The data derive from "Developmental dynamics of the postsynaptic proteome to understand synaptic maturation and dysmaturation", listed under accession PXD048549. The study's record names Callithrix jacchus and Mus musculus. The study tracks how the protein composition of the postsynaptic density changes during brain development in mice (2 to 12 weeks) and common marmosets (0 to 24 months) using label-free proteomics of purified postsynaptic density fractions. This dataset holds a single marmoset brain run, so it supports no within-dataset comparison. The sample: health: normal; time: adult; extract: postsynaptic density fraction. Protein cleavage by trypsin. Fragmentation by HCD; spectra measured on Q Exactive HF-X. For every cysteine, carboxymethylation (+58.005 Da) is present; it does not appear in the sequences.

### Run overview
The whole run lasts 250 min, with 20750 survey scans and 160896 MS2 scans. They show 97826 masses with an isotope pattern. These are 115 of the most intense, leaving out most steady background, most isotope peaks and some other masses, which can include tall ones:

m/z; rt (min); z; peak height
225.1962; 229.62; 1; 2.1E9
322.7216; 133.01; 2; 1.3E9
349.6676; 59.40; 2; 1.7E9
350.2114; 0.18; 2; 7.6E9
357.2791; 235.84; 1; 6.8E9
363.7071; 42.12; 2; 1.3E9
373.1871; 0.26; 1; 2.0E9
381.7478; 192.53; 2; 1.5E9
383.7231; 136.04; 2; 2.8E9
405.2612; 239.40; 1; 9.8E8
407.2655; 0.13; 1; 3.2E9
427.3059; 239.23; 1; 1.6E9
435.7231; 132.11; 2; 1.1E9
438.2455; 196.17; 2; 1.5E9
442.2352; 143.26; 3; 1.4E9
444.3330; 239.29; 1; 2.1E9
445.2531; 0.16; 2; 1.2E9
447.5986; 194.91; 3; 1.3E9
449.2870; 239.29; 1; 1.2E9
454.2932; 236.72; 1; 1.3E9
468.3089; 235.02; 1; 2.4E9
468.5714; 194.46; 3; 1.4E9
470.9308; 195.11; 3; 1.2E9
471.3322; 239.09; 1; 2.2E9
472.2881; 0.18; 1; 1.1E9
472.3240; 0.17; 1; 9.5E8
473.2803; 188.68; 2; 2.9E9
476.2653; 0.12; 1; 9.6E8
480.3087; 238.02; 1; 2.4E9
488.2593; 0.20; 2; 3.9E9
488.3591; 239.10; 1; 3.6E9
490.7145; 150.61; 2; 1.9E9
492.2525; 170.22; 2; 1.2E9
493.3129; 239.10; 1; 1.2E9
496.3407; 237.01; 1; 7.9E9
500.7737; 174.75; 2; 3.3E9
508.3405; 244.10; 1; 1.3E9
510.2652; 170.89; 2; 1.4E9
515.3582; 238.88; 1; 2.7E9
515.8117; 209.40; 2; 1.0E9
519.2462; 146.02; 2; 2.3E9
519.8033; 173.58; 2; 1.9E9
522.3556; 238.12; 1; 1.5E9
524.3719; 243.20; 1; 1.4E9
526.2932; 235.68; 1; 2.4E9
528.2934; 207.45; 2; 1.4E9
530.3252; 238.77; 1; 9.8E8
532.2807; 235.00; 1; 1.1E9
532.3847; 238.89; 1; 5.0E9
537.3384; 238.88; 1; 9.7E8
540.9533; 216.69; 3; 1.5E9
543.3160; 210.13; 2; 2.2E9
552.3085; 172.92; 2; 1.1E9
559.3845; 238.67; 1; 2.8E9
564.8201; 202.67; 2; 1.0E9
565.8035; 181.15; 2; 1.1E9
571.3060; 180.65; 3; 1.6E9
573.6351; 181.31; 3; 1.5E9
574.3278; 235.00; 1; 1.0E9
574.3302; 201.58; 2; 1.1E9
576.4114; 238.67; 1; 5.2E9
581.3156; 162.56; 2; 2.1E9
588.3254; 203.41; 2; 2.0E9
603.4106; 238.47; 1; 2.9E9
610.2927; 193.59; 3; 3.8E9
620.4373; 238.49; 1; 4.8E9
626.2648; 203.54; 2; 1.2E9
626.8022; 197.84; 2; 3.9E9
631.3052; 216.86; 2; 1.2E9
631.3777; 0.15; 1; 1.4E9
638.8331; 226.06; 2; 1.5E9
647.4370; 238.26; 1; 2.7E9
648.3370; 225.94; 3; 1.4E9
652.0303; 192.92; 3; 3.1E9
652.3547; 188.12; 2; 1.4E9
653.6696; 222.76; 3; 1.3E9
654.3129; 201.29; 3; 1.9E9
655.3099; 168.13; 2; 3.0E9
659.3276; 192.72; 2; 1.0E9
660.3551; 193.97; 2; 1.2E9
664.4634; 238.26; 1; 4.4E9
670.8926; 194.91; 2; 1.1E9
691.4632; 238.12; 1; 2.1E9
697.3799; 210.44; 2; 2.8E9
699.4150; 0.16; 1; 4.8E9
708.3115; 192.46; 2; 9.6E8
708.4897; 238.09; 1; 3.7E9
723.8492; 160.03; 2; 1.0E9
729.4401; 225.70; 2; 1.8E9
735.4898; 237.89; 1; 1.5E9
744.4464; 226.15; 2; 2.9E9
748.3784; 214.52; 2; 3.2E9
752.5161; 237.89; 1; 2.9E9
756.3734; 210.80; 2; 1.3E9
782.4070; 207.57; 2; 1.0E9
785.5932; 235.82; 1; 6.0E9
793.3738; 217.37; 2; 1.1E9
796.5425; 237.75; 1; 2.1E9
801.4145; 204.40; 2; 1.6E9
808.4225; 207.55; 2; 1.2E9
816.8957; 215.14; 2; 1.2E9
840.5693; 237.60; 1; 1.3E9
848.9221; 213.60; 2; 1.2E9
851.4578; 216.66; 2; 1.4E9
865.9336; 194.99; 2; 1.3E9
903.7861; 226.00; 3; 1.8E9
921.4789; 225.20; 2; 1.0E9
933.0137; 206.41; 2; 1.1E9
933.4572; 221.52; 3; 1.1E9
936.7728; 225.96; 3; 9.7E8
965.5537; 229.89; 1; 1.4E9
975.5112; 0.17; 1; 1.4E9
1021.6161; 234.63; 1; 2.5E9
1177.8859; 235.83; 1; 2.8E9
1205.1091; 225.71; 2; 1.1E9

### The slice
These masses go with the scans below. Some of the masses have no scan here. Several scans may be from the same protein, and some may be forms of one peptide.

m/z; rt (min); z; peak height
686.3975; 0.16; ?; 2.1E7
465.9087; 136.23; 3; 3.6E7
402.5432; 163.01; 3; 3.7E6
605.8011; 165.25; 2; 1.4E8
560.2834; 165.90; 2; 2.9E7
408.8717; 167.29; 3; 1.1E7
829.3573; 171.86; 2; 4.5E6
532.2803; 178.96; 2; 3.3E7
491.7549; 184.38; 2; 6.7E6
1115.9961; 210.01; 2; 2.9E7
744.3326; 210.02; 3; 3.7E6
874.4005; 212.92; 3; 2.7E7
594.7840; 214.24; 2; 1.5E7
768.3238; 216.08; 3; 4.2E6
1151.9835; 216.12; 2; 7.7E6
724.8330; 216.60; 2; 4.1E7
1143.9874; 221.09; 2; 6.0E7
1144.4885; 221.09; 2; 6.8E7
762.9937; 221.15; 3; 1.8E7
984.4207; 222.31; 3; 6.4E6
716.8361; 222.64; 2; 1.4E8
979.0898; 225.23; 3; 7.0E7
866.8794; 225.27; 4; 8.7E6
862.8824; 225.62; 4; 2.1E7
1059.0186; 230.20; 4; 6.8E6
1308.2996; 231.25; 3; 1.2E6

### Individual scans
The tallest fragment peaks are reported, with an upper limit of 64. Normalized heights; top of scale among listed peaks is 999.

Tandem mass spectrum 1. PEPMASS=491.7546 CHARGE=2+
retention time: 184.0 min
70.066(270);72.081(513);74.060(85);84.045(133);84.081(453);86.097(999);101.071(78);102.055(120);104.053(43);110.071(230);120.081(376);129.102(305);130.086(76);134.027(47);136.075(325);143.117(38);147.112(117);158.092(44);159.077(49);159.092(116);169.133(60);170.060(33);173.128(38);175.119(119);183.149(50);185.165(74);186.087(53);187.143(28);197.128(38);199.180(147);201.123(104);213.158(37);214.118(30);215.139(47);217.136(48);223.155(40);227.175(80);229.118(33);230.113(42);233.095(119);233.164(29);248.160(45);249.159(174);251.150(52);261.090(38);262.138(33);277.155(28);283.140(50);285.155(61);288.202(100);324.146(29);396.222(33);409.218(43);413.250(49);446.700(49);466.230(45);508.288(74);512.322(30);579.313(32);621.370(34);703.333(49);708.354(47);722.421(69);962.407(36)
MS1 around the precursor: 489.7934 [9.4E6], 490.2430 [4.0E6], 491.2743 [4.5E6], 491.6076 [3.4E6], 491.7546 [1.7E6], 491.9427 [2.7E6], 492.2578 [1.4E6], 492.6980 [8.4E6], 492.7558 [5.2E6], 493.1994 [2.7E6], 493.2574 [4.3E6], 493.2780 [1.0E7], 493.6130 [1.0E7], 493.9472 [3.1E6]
Fragment matches:
72.08	Imm-V
74.06	Imm-T
86.10	Imm-L/I
120.08	Imm-F
158.09	y1-NH3
175.12	y1
233.10	a2
261.09	b2
409.22	y3
508.29	y4
621.37	y5
722.42	y6
Top candidate: VCTIVSFR, moderate, 65% or none of these, very weak, 35%
Protein: hexokinase (HK1, F6WZV7) (or a close relative), if the peptide is right

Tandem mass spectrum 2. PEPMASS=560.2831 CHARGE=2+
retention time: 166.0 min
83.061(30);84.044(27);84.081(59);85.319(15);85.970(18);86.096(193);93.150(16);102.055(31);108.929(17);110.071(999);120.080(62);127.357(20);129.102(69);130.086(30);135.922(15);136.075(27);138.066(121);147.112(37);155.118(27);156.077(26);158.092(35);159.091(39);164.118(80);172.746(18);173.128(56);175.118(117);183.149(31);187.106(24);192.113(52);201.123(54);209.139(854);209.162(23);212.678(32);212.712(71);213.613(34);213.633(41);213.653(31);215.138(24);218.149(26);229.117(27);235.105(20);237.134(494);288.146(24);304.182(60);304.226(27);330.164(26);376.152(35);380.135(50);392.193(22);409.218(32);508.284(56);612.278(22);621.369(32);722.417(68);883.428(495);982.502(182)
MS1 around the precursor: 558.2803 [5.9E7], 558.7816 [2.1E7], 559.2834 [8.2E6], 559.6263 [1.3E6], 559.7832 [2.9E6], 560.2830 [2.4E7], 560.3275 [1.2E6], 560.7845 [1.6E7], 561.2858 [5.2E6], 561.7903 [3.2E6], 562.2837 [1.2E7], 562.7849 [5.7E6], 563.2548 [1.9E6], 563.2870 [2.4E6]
Fragment matches:
86.10	Imm-L/I
110.07	Imm-H
120.08	Imm-F
158.09	y1-NH3
175.12	y1
187.11	internal VS
209.14	a2
215.14	internal TI
235.11	internal SF
237.13	b2
376.15	internal CTI
380.14	b3-H2O
392.19	y3-NH3
409.22	y3
508.28	y4
612.28	b5
621.37	y5
722.42	y6
883.43	y7
982.50	y8
Top candidate: HVCTIVSFR, very strong, 99%
Protein: hexokinase (HK1, F6WZV7) (or a close relative)

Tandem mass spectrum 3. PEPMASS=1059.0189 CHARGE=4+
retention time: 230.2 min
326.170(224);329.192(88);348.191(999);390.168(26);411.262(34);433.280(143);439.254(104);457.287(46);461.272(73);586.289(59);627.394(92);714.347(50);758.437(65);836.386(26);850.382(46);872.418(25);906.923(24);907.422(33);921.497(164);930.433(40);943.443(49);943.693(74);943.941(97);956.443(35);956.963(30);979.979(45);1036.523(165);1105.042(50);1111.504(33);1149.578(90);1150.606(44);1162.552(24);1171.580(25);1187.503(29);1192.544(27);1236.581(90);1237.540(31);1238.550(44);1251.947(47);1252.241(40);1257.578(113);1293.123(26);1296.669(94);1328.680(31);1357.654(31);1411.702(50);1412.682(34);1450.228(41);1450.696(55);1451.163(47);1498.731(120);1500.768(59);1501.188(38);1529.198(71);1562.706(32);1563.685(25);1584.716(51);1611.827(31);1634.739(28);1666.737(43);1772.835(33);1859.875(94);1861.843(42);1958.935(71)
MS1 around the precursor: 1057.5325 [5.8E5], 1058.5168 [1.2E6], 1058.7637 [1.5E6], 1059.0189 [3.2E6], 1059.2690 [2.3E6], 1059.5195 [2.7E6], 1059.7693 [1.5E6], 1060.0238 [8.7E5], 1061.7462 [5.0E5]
Fragment matches:
326.17	internal PVE
329.19	y3
348.19	b3
390.17	internal EIM[Oxidation]
433.28	a4
439.25	internal IPVE
457.29	y4
461.27	b4
586.29	internal PVEIM[Oxidation]
627.39	y6
714.35	internal PVEIM[Oxidation]Q
758.44	y7
921.50	y8
930.43	y16^2+
979.98	y17^2+
1036.52	y9
1105.04	y19^2+
1111.50	y29^3+
1162.55	y20^2+
1257.58	y33^3+
1296.67	y11
1411.70	y12
1412.68	y24-H2O^2+
1498.73	y13
1529.20	y27^2+
1584.72	y28-NH3^2+
1611.83	y14
1772.84	y15
1859.88	y16
1958.94	y17
Top candidate: IYAIPVEIM[Oxidation]QGTGEELFDHIVSCISDFLDYMGIKGPR via the M+2 peak, very strong, 98%
Protein: hexokinase (HK1, F6WZV7)

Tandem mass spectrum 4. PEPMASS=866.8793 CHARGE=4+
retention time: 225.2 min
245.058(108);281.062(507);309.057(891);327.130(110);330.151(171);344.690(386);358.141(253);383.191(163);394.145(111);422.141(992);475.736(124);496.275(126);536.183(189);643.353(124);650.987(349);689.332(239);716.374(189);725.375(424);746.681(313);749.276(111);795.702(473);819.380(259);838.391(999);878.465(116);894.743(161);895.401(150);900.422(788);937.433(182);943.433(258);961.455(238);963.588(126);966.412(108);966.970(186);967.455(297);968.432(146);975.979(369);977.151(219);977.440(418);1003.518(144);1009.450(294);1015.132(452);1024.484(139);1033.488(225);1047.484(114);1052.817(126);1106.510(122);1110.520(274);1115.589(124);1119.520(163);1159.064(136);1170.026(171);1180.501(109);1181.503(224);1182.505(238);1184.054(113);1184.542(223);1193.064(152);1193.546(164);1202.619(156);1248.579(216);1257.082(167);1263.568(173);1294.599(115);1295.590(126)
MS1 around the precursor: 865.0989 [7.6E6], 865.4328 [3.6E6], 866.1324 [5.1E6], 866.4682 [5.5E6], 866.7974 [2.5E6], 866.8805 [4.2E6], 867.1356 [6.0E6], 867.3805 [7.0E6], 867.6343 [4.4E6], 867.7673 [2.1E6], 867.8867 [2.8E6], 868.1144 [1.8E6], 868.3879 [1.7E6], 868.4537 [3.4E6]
Fragment matches:
245.06	b2-CH4SO
281.06	a2
309.06	b2
344.69	y5^2+
358.14	b3-CH4SO
394.15	a3
422.14	b3
475.74	y7^2+
536.18	b4
650.99	y16^3+
689.33	y17^3+
716.37	y11-H2O^2+
725.38	y11^2+
746.68	y19^3+
795.70	y20^3+
819.38	y21^3+
838.39	y22^3+
900.42	y23^3+
943.43	y24^3+
966.97	y16-H2O^2+
967.46	y16-NH3^2+
975.98	y16^2+
1015.13	y26^3+
1024.48	y17-H2O^2+
1033.49	y17^2+
1052.82	y27^3+
1110.52	y19-H2O^2+
1119.52	y19^2+
1184.05	y20-H2O^2+
1184.54	y20-NH3^2+
1193.06	y20^2+
1248.58	y22-NH3^2+
1257.08	y22^2+
Top candidate: M[Oxidation]CINTEWGAFGDDGSLEDIRTEFDRELDR, weak, 50% or M[Oxidation]CINTEWGAFGDDGSLEDIRTEFDREIDR, weak, 50%
Protein: hexokinase (HK1, F6WZV7)

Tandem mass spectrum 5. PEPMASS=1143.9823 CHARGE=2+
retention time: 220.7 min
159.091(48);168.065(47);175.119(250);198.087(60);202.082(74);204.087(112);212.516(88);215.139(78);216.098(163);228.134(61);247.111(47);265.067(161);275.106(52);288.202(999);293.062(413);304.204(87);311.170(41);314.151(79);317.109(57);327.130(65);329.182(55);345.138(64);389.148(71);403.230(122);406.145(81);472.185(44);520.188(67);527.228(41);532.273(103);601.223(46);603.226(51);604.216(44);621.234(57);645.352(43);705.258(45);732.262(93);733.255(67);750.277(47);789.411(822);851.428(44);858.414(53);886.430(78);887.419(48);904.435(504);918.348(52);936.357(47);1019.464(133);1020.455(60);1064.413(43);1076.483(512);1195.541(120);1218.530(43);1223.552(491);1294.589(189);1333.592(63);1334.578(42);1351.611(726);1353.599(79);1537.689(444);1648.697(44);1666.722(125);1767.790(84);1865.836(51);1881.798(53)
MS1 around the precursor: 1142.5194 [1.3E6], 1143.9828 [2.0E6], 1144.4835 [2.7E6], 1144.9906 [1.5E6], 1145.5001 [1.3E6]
Fragment matches:
159.09	Imm-W
175.12	y1
198.09	internal NT-H2O
216.10	internal NT
228.13	internal IN
247.11	internal CI-CO
265.07	a2
275.11	internal CI
288.20	y2
293.06	b2
311.17	internal INT-H2O
327.13	internal NTE-H2O
329.18	internal INT
345.14	internal NTE
389.15	internal CIN
403.23	y3
406.15	b3
520.19	b4
532.27	y4
603.23	b5-H2O
604.22	b5-NH3
621.23	b5
645.35	y5
732.26	b6-H2O
733.26	b6-NH3
750.28	b6
789.41	y7
886.43	y8-H2O
904.44	y8
918.35	b7-H2O
936.36	b7
1019.46	y9
1064.41	b9
1076.48	y10
1223.55	y11
1294.59	y12
1333.59	y13-H2O
1334.58	y13-NH3
1351.61	y13
1537.69	y14
1666.72	y15
1767.79	y16
Top candidate: MCINTEWGAFGDDGSLEDIR, very strong, 99%
Protein: hexokinase (HK1, F6WZV7)

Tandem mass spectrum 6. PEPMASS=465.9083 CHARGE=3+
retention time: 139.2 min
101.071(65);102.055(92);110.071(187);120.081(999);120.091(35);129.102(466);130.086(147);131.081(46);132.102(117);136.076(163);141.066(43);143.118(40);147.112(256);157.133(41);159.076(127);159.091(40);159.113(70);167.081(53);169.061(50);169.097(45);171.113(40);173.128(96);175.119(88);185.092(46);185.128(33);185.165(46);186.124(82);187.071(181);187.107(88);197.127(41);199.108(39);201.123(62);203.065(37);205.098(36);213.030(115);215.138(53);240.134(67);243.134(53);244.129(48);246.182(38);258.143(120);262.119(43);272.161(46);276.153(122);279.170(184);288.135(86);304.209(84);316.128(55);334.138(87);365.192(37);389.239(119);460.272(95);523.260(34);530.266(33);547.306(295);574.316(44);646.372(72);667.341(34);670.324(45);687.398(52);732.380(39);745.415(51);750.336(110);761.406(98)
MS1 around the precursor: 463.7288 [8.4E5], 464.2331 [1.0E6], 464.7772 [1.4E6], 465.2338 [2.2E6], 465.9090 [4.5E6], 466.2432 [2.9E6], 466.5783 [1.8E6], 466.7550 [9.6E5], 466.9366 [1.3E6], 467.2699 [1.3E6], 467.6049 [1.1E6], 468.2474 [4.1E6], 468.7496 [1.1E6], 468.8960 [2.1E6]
Fragment matches:
102.06	Imm-E
120.08	Imm-F
129.10	y1-H2O
130.09	y1-NH3
131.08	internal SA-CO
141.07	internal SA-H2O
147.11	y1
157.13	internal AI-CO
159.08	internal SA
159.11	internal VS-CO
169.10	b2-NH3
185.13	internal AI
186.12	b2
187.11	internal VS
203.07	internal SD
215.14	internal IE-CO
243.13	internal IE
258.14	y2-H2O
262.12	internal FN
272.16	internal SAI
276.15	y2
389.24	y3
460.27	y4
523.26	y10-H2O^2+
530.27	b5-H2O
547.31	y5
646.37	y6
750.34	b7
761.41	y7
Top candidate: GKFNTSDVSAIEK, very strong, 99%
Protein: hexokinase (HK1, F6WZV7)

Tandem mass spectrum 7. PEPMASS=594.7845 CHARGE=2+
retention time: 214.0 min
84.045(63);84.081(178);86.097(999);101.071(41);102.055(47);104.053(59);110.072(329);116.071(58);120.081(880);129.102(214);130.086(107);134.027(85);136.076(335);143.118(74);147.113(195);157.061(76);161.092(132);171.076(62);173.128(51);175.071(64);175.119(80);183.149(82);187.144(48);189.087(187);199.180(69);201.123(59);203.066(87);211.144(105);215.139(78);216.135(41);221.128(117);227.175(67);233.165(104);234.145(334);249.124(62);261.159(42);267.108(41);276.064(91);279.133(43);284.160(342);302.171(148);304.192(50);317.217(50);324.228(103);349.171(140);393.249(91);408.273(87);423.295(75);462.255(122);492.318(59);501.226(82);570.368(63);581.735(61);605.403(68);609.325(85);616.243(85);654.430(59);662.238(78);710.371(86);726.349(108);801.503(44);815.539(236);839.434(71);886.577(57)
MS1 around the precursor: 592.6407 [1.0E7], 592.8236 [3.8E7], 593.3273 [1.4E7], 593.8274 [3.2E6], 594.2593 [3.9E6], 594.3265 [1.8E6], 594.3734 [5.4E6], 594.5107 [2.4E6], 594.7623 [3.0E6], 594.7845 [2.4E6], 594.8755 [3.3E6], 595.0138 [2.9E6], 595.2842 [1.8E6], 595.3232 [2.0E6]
Fragment matches:
84.08	Imm-K-NH3
86.10	Imm-L/I
104.05	Imm-M
120.08	Imm-F
129.10	y1-H2O
130.09	y1-NH3
136.08	Imm-Y
147.11	y1
175.07	a2
203.07	b2
317.22	y3
726.35	y6
839.43	y7
Top candidate: SDFLDYMGIK, moderate, 80% or none of these, very weak, 20%
Protein: hexokinase (HK1, F6WZV7), if the peptide is right

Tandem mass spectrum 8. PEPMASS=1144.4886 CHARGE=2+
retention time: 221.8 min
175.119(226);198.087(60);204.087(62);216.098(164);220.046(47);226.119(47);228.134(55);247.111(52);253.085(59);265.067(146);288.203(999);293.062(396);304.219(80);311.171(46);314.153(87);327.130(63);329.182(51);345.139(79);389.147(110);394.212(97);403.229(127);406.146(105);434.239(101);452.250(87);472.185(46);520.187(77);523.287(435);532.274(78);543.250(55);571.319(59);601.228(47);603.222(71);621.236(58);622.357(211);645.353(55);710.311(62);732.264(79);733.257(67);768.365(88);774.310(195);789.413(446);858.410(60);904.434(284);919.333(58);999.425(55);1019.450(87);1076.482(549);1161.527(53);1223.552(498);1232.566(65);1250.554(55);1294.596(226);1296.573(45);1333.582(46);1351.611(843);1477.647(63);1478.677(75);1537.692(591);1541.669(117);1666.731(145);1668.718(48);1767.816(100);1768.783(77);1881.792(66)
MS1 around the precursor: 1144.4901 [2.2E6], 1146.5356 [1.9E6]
Fragment matches:
175.12	y1
198.09	internal NT-H2O
216.10	internal NT
228.13	internal IN
265.07	a2
288.20	y2
293.06	b2
311.17	internal INT-H2O
327.13	internal NTE-H2O
329.18	internal INT
345.14	internal NTE
389.15	internal CIN
403.23	y3
406.15	b3
520.19	b4
532.27	y4
603.22	b5-H2O
621.24	b5
645.35	y5
732.26	b6-H2O
733.26	b6-NH3
789.41	y7
904.43	y8
919.33	b7-NH3
1076.48	y10
1223.55	y11
1294.60	y12
1351.61	y13
1537.69	y14
1666.73	y15
Top candidate: MCINTEWGAFGDDGSLEDIR via the M+1 peak, very strong, 99%
Protein: hexokinase (HK1, F6WZV7)

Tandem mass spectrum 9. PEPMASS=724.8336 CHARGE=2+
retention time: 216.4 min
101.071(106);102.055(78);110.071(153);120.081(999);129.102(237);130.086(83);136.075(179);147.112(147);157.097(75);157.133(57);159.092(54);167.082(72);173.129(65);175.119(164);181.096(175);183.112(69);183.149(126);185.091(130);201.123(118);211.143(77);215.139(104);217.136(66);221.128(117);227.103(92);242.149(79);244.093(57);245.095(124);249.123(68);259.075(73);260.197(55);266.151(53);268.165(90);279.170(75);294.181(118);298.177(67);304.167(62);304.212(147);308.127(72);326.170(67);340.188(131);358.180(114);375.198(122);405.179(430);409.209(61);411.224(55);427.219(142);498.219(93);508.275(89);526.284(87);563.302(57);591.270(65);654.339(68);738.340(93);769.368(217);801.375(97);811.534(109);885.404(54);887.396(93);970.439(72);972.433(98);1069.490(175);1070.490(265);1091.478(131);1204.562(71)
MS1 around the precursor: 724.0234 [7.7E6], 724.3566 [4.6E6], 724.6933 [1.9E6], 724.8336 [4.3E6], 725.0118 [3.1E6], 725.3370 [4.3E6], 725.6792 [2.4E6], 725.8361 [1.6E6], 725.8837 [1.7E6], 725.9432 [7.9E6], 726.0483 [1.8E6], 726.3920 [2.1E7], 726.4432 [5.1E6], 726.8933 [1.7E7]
Fragment matches:
120.08	Imm-F
129.10	y1-H2O
130.09	y1-NH3
147.11	y1
181.10	b2-CH4SO
245.10	b2
268.17	internal PLG
294.18	b3-CH4SO
308.13	y2
358.18	b3
405.18	y3
887.40	y7
1091.48	y9
1204.56	y10
Top candidate: M[Oxidation]PLGFTFSFPCK, very strong, 99%
Protein: hexokinase (HK1, F6WZV7)

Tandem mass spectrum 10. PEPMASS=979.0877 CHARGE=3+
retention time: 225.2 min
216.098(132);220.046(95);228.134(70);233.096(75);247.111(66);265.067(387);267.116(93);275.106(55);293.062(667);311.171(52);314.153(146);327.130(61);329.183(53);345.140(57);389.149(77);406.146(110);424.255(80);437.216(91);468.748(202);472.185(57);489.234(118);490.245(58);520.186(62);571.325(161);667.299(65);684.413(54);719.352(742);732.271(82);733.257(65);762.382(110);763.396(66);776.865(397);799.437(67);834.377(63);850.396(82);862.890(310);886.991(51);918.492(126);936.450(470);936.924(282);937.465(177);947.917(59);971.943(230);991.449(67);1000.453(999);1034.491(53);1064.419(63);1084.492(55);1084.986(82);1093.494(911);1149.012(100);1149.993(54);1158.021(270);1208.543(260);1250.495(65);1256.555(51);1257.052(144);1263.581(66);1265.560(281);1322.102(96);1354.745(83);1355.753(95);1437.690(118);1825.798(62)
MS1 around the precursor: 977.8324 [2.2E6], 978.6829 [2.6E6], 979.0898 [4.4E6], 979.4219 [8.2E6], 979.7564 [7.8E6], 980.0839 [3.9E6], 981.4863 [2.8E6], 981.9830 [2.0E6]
Compared with scan 5, this peptide measures about 648.29 Da heavier. Recurring here: scan 5's b2, b3, b4 and b9. Moved by the same mass: scan 5's y7 to 1437.69 (y12 here).
Fragment matches:
216.10	internal NT
228.13	internal IN
247.11	internal CI-CO
265.07	a2
275.11	internal CI
293.06	b2
311.17	internal INT-H2O
327.13	internal NTE-H2O
329.18	internal INT
345.14	internal NTE
389.15	internal CIN
406.15	b3
437.22	y3
468.75	y7^2+
520.19	b4
667.30	y5
719.35	y12^2+
732.27	b6-H2O
733.26	b6-NH3
776.87	y13^2+
834.38	y14^2+
862.89	y15^2+
971.94	y17^2+
991.45	y18-H2O^2+
1000.45	y18^2+
1034.49	y8-NH3
1064.42	b9
1084.49	y19-H2O^2+
1084.99	y19-NH3^2+
1093.49	y19^2+
1149.01	y20-H2O^2+
1158.02	y20^2+
1208.54	y21^2+
1250.50	b11-H2O
1256.56	y22-H2O^2+
1257.05	y22-NH3^2+
1265.56	y22^2+
1322.10	y23^2+
1437.69	y12
Top candidate: MCINTEWGAFGDDGSLEDIRTEFDR, very strong, 99%
Protein: hexokinase (HK1, F6WZV7)

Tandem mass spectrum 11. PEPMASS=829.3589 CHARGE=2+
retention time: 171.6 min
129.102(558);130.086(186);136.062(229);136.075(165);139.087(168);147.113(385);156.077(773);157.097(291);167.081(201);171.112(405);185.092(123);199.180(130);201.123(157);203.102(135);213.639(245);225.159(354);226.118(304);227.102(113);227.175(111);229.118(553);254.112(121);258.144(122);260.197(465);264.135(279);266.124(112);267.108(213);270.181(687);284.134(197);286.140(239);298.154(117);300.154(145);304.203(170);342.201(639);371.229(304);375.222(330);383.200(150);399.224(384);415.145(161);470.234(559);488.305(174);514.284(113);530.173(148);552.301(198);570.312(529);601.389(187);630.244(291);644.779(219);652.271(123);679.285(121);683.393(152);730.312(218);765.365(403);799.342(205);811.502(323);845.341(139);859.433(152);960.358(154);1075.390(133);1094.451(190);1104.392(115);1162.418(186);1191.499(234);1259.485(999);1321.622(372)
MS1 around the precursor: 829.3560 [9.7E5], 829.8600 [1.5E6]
Fragment matches:
156.08	y1
171.11	b2
266.12	y2-H2O
267.11	y2-NH3
270.18	b3
284.13	y2
286.14	internal GVE
371.23	a4
383.20	y3
399.22	b4
415.15	internal PSDD
470.23	y4
530.17	internal PSDDD
630.24	y11^2+
730.31	y6
845.34	y7
960.36	y8
1075.39	y9
1162.42	y10
1259.49	y11
Top candidate: LGVEPSDDDCVSVQH, very strong, 99%
Protein: hexokinase (HK1, F6WZV7)

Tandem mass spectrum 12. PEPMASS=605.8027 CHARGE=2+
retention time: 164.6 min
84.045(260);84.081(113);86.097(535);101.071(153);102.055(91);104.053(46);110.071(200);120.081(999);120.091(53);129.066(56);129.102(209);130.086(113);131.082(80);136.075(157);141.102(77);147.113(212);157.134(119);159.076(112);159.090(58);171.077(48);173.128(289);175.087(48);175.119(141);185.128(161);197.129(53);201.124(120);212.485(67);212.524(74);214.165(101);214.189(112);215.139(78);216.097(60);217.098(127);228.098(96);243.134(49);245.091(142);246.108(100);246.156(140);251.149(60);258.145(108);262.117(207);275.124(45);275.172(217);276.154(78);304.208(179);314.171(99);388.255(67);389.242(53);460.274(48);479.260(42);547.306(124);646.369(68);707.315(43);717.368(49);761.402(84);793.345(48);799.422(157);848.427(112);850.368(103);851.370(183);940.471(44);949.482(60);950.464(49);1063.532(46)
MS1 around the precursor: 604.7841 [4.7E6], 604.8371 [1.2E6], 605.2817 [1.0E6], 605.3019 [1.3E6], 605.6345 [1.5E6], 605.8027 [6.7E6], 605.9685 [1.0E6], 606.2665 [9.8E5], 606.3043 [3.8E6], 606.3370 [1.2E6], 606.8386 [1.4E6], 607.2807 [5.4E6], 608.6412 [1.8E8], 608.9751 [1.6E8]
Relative to scan 6, this peptide measures about 185.11 Da lighter. Shared peaks include scan 6's y1, y2, y3, y4, y5, y6 and y7.
Fragment matches:
84.05	Imm-E-H2O
84.08	Imm-K-NH3
86.10	Imm-L/I
102.06	Imm-E
120.08	Imm-F
129.10	y1-H2O
130.09	y1-NH3
147.11	y1
245.09	b2-NH3
258.15	y2-H2O
262.12	b2
276.15	y2
314.17	internal AIE
389.24	y3
460.27	y4
547.31	y5
646.37	y6
761.40	y7
848.43	y8
949.48	y9
1063.53	y10
Top candidate: FNTSDVSAIEK, very strong, 99%
Protein: hexokinase (HK1, F6WZV7)

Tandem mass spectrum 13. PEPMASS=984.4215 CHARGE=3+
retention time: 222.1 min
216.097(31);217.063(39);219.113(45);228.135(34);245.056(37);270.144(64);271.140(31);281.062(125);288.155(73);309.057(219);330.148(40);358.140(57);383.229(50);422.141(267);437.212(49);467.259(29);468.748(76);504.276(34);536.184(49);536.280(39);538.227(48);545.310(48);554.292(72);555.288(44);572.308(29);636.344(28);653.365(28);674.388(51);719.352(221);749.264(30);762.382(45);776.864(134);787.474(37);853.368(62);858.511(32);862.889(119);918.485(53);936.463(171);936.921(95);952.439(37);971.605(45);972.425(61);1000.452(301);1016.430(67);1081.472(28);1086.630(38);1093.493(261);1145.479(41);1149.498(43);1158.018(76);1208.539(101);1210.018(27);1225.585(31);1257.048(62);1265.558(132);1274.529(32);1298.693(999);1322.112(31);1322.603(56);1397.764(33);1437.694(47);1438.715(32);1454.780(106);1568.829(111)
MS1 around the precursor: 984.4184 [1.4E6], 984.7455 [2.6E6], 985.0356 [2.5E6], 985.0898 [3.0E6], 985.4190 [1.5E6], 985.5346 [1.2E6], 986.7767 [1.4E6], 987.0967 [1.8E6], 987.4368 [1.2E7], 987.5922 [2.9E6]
Compared with scan 10, this peptide measures about 16.00 Da heavier. Recurring here: that scan's y13^2+, y15^2+, y18^2+, y19^2+, y20^2+, y21^2+, y22^2+ and y23^2+. Moved by the same mass: scan 10's b2 to 309.06, b3 to 422.14, b4 to 536.18.
Fragment matches:
216.10	internal NT
219.11	y3^2+
228.14	internal IN
281.06	a2
309.06	b2
358.14	b3-CH4SO
422.14	b3
437.21	y3
468.75	y7^2+
536.18	b4
719.35	y12^2+
776.86	y13^2+
862.89	y15^2+
918.49	y7-H2O
1000.45	y18^2+
1093.49	y19^2+
1149.50	y20-NH3^2+
1158.02	y20^2+
1208.54	y21^2+
1257.05	y22-NH3^2+
1265.56	y22^2+
1322.11	y23^2+
1322.60	y23^2+ iso1
1437.69	y12
Top candidate: M[Oxidation]CINTEWGAFGDDGSLEDIRTEFDR, strong, 90%
Protein: hexokinase (HK1, F6WZV7)

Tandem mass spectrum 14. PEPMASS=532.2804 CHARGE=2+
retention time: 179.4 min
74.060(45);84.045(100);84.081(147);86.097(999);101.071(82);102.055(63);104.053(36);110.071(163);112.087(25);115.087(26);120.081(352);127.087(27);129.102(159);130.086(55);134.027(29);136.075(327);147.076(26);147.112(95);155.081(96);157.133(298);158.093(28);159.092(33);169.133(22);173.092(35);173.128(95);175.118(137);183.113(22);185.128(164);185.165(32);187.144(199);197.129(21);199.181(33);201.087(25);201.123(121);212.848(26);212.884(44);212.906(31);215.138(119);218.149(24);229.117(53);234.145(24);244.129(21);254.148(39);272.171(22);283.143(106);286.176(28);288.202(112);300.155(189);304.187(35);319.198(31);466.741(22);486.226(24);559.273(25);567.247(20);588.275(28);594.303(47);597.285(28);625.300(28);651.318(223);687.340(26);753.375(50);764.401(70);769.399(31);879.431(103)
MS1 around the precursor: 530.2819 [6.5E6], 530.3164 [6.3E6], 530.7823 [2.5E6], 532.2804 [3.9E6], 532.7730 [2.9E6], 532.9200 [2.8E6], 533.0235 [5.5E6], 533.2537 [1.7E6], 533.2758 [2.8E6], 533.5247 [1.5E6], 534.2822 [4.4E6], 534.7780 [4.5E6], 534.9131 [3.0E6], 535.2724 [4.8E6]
Fragment matches:
74.06	Imm-T
86.10	Imm-L/I
112.09	Imm-R-NH3
120.08	Imm-F
157.13	a2
158.09	y1-NH3
175.12	y1
185.13	b2
201.12	internal LD-CO
229.12	internal LD
300.16	b3
594.30	y5
651.32	y6
764.40	y7
879.43	y8
Top candidate: ALDLGGTNFR, very strong, 99%
Protein: hexokinase (HK1, F6WZV7) (or a close relative)

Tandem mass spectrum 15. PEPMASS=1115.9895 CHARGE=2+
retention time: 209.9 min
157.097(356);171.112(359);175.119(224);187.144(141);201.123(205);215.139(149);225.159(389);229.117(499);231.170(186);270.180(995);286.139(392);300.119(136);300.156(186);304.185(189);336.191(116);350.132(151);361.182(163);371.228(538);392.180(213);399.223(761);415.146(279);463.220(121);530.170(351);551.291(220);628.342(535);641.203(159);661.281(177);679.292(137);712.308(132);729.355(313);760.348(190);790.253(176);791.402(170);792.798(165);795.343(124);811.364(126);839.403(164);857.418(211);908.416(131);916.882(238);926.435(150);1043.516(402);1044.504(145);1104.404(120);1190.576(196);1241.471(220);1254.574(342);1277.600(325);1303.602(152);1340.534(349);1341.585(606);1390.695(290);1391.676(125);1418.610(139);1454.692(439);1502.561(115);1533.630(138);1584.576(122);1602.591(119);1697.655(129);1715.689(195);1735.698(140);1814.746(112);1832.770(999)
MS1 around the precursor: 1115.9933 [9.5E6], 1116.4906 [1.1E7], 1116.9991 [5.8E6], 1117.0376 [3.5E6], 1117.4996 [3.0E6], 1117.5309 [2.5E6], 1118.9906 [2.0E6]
Against scan 11, this peptide measures about 573.26 Da heavier. Recurring here: scan 11's b2, b3 and b4. Shifted by that mass: that scan's y4 to 1043.52 (y9 here), y6 to 1303.60 (y11 here), y7 to 1418.61 (y12 here), y8 to 1533.63 (y13 here), y10 to 1735.70 (y15 here).
Fragment matches:
171.11	b2
231.17	y2
270.18	b3
286.14	internal GVE
300.12	internal PSD
371.23	a4
399.22	b4
415.15	internal PSDD
530.17	internal PSDDD
729.36	y6
795.34	b8-H2O
839.40	y7-H2O
857.42	y7
916.88	y16^2+
1043.52	y9
1303.60	y11
1418.61	y12
1533.63	y13
1735.70	y15
1814.75	y16-H2O
1832.77	y16
Top candidate: LGVEPSDDDCVSVQHVCTIV, very strong, 99%
Protein: hexokinase (HK1, F6WZV7)

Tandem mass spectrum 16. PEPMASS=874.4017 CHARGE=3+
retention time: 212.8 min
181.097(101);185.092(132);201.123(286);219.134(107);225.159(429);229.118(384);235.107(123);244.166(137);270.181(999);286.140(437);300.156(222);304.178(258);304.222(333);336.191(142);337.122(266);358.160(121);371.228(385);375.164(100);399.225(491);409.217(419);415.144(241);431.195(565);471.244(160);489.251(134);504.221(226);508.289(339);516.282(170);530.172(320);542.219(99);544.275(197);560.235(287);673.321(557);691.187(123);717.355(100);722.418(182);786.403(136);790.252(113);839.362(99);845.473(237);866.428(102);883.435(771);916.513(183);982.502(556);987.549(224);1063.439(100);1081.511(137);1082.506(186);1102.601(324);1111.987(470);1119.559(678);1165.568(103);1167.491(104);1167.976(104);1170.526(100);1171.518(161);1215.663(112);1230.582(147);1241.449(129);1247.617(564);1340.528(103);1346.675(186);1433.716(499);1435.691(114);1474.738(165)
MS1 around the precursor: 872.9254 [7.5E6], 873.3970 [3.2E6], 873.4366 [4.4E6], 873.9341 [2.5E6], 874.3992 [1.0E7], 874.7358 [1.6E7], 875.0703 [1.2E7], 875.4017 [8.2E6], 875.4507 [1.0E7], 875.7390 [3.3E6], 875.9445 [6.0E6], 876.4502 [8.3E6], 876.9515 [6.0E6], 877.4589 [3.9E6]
Relative to scan 15, this peptide measures about 390.22 Da heavier. Recurring here: scan 15's b3 and b4. Moved by the same mass, divided by the ion's charge: that scan's y6 to 1119.56 (y9 here), y7 to 1247.62 (y10 here), y9 to 1433.72 (y12 here), y16^2+ to 1111.99 (y19^2+ here).
Fragment matches:
185.09	internal PS
201.12	internal VE-CO
229.12	internal VE
235.11	internal SF
270.18	b3
286.14	internal GVE
304.18	y2-H2O
371.23	a4
399.23	b4
409.22	y3
415.14	internal PSDD
508.29	y4
530.17	internal PSDDD
691.19	internal PSDDDC
717.36	y12^2+
722.42	y6
883.44	y7
982.50	y8
1111.99	y19^2+
1119.56	y9
1230.58	y10-NH3
1247.62	y10
1346.68	y11
1433.72	y12
Top candidate: LGVEPSDDDCVSVQHVCTIVSFR, very strong, 99%
Protein: hexokinase (HK1, F6WZV7)

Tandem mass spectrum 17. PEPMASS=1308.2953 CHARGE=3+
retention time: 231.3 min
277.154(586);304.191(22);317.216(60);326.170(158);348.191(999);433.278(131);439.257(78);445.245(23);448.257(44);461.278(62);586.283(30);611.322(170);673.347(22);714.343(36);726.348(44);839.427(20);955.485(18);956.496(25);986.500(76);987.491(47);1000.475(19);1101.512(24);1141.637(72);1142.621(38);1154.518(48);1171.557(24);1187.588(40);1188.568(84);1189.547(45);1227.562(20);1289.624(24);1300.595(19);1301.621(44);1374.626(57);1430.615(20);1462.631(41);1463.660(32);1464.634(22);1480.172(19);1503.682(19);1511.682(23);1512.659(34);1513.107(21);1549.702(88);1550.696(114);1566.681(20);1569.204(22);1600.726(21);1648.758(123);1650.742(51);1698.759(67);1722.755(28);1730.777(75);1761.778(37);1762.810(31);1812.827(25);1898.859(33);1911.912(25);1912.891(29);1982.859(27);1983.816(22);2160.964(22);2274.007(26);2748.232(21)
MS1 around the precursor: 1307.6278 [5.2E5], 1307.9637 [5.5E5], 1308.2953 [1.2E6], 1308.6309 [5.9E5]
Fragment matches:
277.15	b2
317.22	y3
326.17	internal PVE
348.19	b3
433.28	a4
439.26	internal IPVE
445.25	internal YAIP
448.26	y4
461.28	b4
611.32	y5
714.34	internal PVEIM[Oxidation]Q
726.35	y6
839.43	y7
986.50	y8
1101.51	y9
1171.56	y10-NH3
1188.57	y10
1301.62	y11
1462.63	y12
1511.68	y26^2+
1549.70	y13
1550.70	y13 iso1
1648.76	y14
1730.78	y30^2+
2160.96	y18
Top candidate: IYAIPVEIM[Oxidation]QGTGEELFDHIVSCISDFLDYMGIK via the M+2 peak, very strong, 98%
Protein: hexokinase (HK1, F6WZV7)

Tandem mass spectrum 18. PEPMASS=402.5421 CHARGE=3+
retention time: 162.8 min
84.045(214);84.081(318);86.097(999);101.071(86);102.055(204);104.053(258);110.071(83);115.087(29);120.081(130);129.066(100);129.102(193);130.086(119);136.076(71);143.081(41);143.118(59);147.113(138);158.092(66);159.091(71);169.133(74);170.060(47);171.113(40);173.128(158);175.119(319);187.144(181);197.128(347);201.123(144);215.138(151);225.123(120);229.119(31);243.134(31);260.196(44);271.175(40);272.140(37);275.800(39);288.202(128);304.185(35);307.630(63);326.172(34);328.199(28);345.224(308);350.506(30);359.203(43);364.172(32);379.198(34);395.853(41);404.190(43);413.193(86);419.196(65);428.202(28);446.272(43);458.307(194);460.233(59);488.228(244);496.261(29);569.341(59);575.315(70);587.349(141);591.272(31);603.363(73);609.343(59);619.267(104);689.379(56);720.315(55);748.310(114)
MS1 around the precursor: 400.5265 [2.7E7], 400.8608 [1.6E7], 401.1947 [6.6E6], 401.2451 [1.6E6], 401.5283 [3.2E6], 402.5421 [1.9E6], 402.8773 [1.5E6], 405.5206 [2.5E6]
Fragment matches:
84.05	Imm-E-H2O
86.10	Imm-L/I
102.06	Imm-E
104.05	Imm-M
143.12	internal LG-CO
158.09	y1-NH3
171.11	internal LG
175.12	y1
215.14	internal EL-CO
225.12	internal EL-H2O
243.13	internal EL
271.18	y2-NH3
288.20	y2
328.20	y3-NH3
345.22	y3
458.31	y4
460.23	a4
488.23	b4
569.34	y5-H2O
587.35	y5
591.27	a5
619.27	b5
720.32	a6
748.31	b6
Top candidate: MRAEMELGLR, very strong, 99%
Protein: hexokinase (HK1, F6WZV7)

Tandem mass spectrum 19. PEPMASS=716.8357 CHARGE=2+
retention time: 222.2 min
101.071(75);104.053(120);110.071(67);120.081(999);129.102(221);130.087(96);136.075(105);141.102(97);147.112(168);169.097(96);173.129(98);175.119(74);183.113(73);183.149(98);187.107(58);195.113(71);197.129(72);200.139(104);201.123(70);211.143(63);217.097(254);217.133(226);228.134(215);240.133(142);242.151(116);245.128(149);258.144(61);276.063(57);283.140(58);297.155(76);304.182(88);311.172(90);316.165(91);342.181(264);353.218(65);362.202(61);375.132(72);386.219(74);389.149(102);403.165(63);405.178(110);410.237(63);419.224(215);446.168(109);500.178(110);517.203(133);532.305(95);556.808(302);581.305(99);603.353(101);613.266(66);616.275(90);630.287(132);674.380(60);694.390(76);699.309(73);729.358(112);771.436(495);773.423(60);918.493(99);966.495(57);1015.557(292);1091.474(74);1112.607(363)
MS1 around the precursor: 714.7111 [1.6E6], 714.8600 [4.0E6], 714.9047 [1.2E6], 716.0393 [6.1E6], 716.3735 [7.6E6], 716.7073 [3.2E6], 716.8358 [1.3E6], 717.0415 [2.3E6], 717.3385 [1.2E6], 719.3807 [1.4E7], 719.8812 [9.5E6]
Against scan 9, this peptide measures about 16.00 Da lighter. Recurring here: scan 9's y1, y3 and y9. Moved by the same mass: scan 9's b3 to 342.18.
Fragment matches:
104.05	Imm-M
120.08	Imm-F
129.10	y1-H2O
130.09	y1-NH3
147.11	y1
342.18	b3
405.18	y3
1091.47	y9
Top candidate: MPLGFTFSFPCK, strong, 90%
Protein: hexokinase (HK1, F6WZV7)

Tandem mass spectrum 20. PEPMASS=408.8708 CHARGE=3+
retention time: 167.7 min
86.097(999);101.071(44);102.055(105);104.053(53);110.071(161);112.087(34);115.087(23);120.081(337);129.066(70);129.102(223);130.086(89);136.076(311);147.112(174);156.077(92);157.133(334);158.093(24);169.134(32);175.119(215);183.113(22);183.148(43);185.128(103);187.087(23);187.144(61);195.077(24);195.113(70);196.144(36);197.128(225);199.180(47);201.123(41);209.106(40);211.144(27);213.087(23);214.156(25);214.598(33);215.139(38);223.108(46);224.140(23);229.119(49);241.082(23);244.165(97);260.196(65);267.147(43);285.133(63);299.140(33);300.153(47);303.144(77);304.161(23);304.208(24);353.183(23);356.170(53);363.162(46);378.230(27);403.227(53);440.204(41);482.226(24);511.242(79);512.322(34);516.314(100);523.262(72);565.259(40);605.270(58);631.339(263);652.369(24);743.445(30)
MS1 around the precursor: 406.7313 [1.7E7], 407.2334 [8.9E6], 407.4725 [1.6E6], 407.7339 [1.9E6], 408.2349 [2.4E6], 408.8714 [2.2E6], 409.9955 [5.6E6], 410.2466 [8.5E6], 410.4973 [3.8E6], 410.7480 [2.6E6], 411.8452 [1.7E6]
Fragment matches:
86.10	Imm-L/I
101.07	a1
102.06	Imm-E
110.07	Imm-H
120.08	Imm-F
156.08	y1
214.16	a2
224.14	b2-H2O
285.13	y2-H2O
303.14	y2
353.18	b3-H2O
356.17	internal AHF
440.20	y3
482.23	b4-H2O
511.24	y4
Top candidate: QIEETLAHFH, moderate, 70% or none of these, very weak, 30%
Protein: hexokinase (HK1, F6WZV7), if the peptide is right

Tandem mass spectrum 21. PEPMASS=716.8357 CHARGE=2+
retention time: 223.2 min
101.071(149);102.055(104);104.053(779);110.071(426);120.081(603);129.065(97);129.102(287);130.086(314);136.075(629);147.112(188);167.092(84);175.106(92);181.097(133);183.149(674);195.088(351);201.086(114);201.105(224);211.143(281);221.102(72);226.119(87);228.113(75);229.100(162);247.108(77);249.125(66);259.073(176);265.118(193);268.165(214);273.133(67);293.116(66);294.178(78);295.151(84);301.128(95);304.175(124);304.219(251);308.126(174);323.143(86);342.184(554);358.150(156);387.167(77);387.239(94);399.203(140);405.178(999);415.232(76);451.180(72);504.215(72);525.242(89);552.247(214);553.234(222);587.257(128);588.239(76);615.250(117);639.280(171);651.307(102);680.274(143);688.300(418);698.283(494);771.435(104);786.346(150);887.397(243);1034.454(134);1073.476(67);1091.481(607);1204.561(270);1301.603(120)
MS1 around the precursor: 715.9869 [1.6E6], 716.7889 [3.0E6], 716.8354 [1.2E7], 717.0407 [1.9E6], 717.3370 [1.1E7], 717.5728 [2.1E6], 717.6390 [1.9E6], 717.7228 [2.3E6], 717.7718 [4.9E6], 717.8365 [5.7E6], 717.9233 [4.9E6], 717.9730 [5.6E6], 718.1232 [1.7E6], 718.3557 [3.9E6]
Same precursor as scan 19. Shared peaks include scan 19's b3, y1, y3 and y9.
Fragment matches:
104.05	Imm-M
120.08	Imm-F
129.10	y1-H2O
130.09	y1-NH3
147.11	y1
183.15	internal PL-CO
201.11	a2
211.14	internal PL
229.10	b2
249.13	internal FT
259.07	internal PC
268.17	internal PLG
308.13	y2
342.18	b3
387.17	y3-H2O
399.20	b4
405.18	y3
415.23	internal PLGF
552.25	y4
639.28	y5
651.31	y11^2+
786.35	y6
887.40	y7
1034.45	y8
1073.48	y9-H2O
1091.48	y9
1204.56	y10
Top candidate: MPLGFTFSFPCK, very strong, 99%
Protein: hexokinase (HK1, F6WZV7)

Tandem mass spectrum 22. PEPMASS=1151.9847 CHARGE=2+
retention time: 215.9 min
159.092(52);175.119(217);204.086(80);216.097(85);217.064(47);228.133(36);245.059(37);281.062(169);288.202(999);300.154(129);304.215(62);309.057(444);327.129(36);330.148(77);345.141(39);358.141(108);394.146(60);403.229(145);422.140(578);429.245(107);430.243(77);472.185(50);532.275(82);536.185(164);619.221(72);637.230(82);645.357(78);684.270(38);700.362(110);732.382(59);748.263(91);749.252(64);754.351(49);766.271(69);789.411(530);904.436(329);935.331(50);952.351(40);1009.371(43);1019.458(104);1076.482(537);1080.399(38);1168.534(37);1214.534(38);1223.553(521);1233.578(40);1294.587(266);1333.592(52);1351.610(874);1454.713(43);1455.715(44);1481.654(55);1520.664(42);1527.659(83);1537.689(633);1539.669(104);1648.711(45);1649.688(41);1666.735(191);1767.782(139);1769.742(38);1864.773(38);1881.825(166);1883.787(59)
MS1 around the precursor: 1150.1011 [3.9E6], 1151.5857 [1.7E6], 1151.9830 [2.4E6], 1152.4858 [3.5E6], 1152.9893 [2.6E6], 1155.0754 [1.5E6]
Against scan 5, the neutral mass is about 16.00 Da heavier. The peaks in common include that scan's y9, y10, y11, y12, y13, y14, y15 and y16. Moved by the same mass: that scan's b3 to 422.14, b4 to 536.19, b5 to 637.23, b6 to 766.27, b7 to 952.35.
Fragment matches:
159.09	Imm-W
175.12	y1
216.10	internal NT
228.13	internal IN
245.06	b2-CH4SO
281.06	a2
288.20	y2
309.06	b2
327.13	internal NTE-H2O
345.14	internal NTE
358.14	b3-CH4SO
394.15	a3
403.23	y3
422.14	b3
472.19	b4-CH4SO
532.28	y4
536.19	b4
619.22	b5-H2O
637.23	b5
645.36	y5
732.38	y6
748.26	b6-H2O
749.25	b6-NH3
766.27	b6
789.41	y7
904.44	y8
935.33	b7-NH3
952.35	b7
1009.37	b8
1019.46	y9
1076.48	y10
1223.55	y11
1294.59	y12
1333.59	y13-H2O
1351.61	y13
1520.66	y14-NH3
1537.69	y14
1648.71	y15-H2O
1649.69	y15-NH3
1666.74	y15
1767.78	y16
1881.83	y17
Top candidate: M[Oxidation]CINTEWGAFGDDGSLEDIR, very strong, 99%
Protein: hexokinase (HK1, F6WZV7)

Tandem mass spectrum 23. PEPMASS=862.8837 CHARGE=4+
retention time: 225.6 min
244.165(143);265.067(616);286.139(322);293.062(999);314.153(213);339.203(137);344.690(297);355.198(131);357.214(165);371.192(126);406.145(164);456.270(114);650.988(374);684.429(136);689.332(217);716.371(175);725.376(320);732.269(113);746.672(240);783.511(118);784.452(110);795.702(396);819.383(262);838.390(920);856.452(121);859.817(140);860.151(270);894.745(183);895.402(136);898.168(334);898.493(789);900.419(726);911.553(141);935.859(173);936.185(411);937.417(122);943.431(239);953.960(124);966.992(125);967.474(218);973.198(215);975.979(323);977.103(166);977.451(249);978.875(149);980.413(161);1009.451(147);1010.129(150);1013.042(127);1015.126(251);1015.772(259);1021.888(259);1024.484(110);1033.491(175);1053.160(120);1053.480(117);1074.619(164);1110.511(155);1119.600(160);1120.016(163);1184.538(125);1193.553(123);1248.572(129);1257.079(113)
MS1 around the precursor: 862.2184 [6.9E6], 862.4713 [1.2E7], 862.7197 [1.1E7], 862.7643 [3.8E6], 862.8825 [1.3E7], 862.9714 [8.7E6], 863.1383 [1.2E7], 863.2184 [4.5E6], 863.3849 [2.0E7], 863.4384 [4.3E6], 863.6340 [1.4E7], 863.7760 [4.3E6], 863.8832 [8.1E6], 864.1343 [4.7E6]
Fragment matches:
265.07	a2
293.06	b2
344.69	y5^2+
406.15	b3
650.99	y16^3+
689.33	y17^3+
716.37	y11-H2O^2+
725.38	y11^2+
732.27	b6-H2O
746.67	y19^3+
795.70	y20^3+
819.38	y21^3+
838.39	y22^3+
900.42	y23^3+
943.43	y24^3+
967.47	y16-NH3^2+
975.98	y16^2+
977.10	y25^3+
1015.13	y26^3+
1024.48	y17-H2O^2+
1033.49	y17^2+
1110.51	y19-H2O^2+
1184.54	y20-NH3^2+
1248.57	y22-NH3^2+
1257.08	y22^2+
Top candidate: MCINTEWGAFGDDGSLEDIRTEFDRELDR, weak, 45% or MCINTEWGAFGDDGSLEDIRTEFDREIDR, weak, 45%
Protein: hexokinase (HK1, F6WZV7)

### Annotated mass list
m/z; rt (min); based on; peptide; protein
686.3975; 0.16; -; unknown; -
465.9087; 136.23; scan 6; GKFNTSDVSAIEK; HK1
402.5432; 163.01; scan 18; MRAEMELGLR; HK1
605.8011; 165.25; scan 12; FNTSDVSAIEK; HK1
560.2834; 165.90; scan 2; HVCTIVSFR; HK1 (or a close relative)
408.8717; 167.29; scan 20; QIEETLAHFH (uncertain); HK1, if the peptide is right
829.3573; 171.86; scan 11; LGVEPSDDDCVSVQH; HK1
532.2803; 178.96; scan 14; ALDLGGTNFR; HK1 (or a close relative)
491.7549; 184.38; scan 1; VCTIVSFR (uncertain); HK1 (or a close relative), if the peptide is right
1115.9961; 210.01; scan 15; LGVEPSDDDCVSVQHVCTIV; HK1
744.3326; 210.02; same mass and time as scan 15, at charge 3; LGVEPSDDDCVSVQHVCTIV; HK1
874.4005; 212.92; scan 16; LGVEPSDDDCVSVQHVCTIVSFR; HK1
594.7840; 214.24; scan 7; SDFLDYMGIK (uncertain); HK1, if the peptide is right
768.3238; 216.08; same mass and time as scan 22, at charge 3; M[Oxidation]CINTEWGAFGDDGSLEDIR; HK1
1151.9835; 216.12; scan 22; M[Oxidation]CINTEWGAFGDDGSLEDIR; HK1
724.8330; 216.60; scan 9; M[Oxidation]PLGFTFSFPCK; HK1
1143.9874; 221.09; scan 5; MCINTEWGAFGDDGSLEDIR; HK1
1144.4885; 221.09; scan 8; MCINTEWGAFGDDGSLEDIR via the M+1 peak; HK1
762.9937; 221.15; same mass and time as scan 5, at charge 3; MCINTEWGAFGDDGSLEDIR; HK1
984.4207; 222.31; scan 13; M[Oxidation]CINTEWGAFGDDGSLEDIRTEFDR; HK1
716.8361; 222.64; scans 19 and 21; MPLGFTFSFPCK; HK1
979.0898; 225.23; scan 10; MCINTEWGAFGDDGSLEDIRTEFDR; HK1
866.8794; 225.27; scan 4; M[Oxidation]CINTEWGAFGDDGSLEDIRTEFDRELDR (I or L uncertain); HK1
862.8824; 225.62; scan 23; MCINTEWGAFGDDGSLEDIRTEFDRELDR (I or L uncertain); HK1
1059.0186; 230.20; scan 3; IYAIPVEIM[Oxidation]QGTGEELFDHIVSCISDFLDYMGIKGPR via the M+2 peak; HK1
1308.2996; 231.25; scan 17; IYAIPVEIM[Oxidation]QGTGEELFDHIVSCISDFLDYMGIK via the M+2 peak; HK1

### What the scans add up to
- Scans 2, 3, 4, 5, 6, 8, 9, 10, 11, 12, 13, 14, 15, 16, 17, 18, 19, 21, 22 and 23: 14 peptides of hexokinase (HK1, F6WZV7). These scans cover residues 255-283, 332-344, 359-381, 491-500, 530-539 and 559-607 of its 917 residues. 2 of the peptides could also come from a close relative. Scans 1, 7 and 20 may belong here too.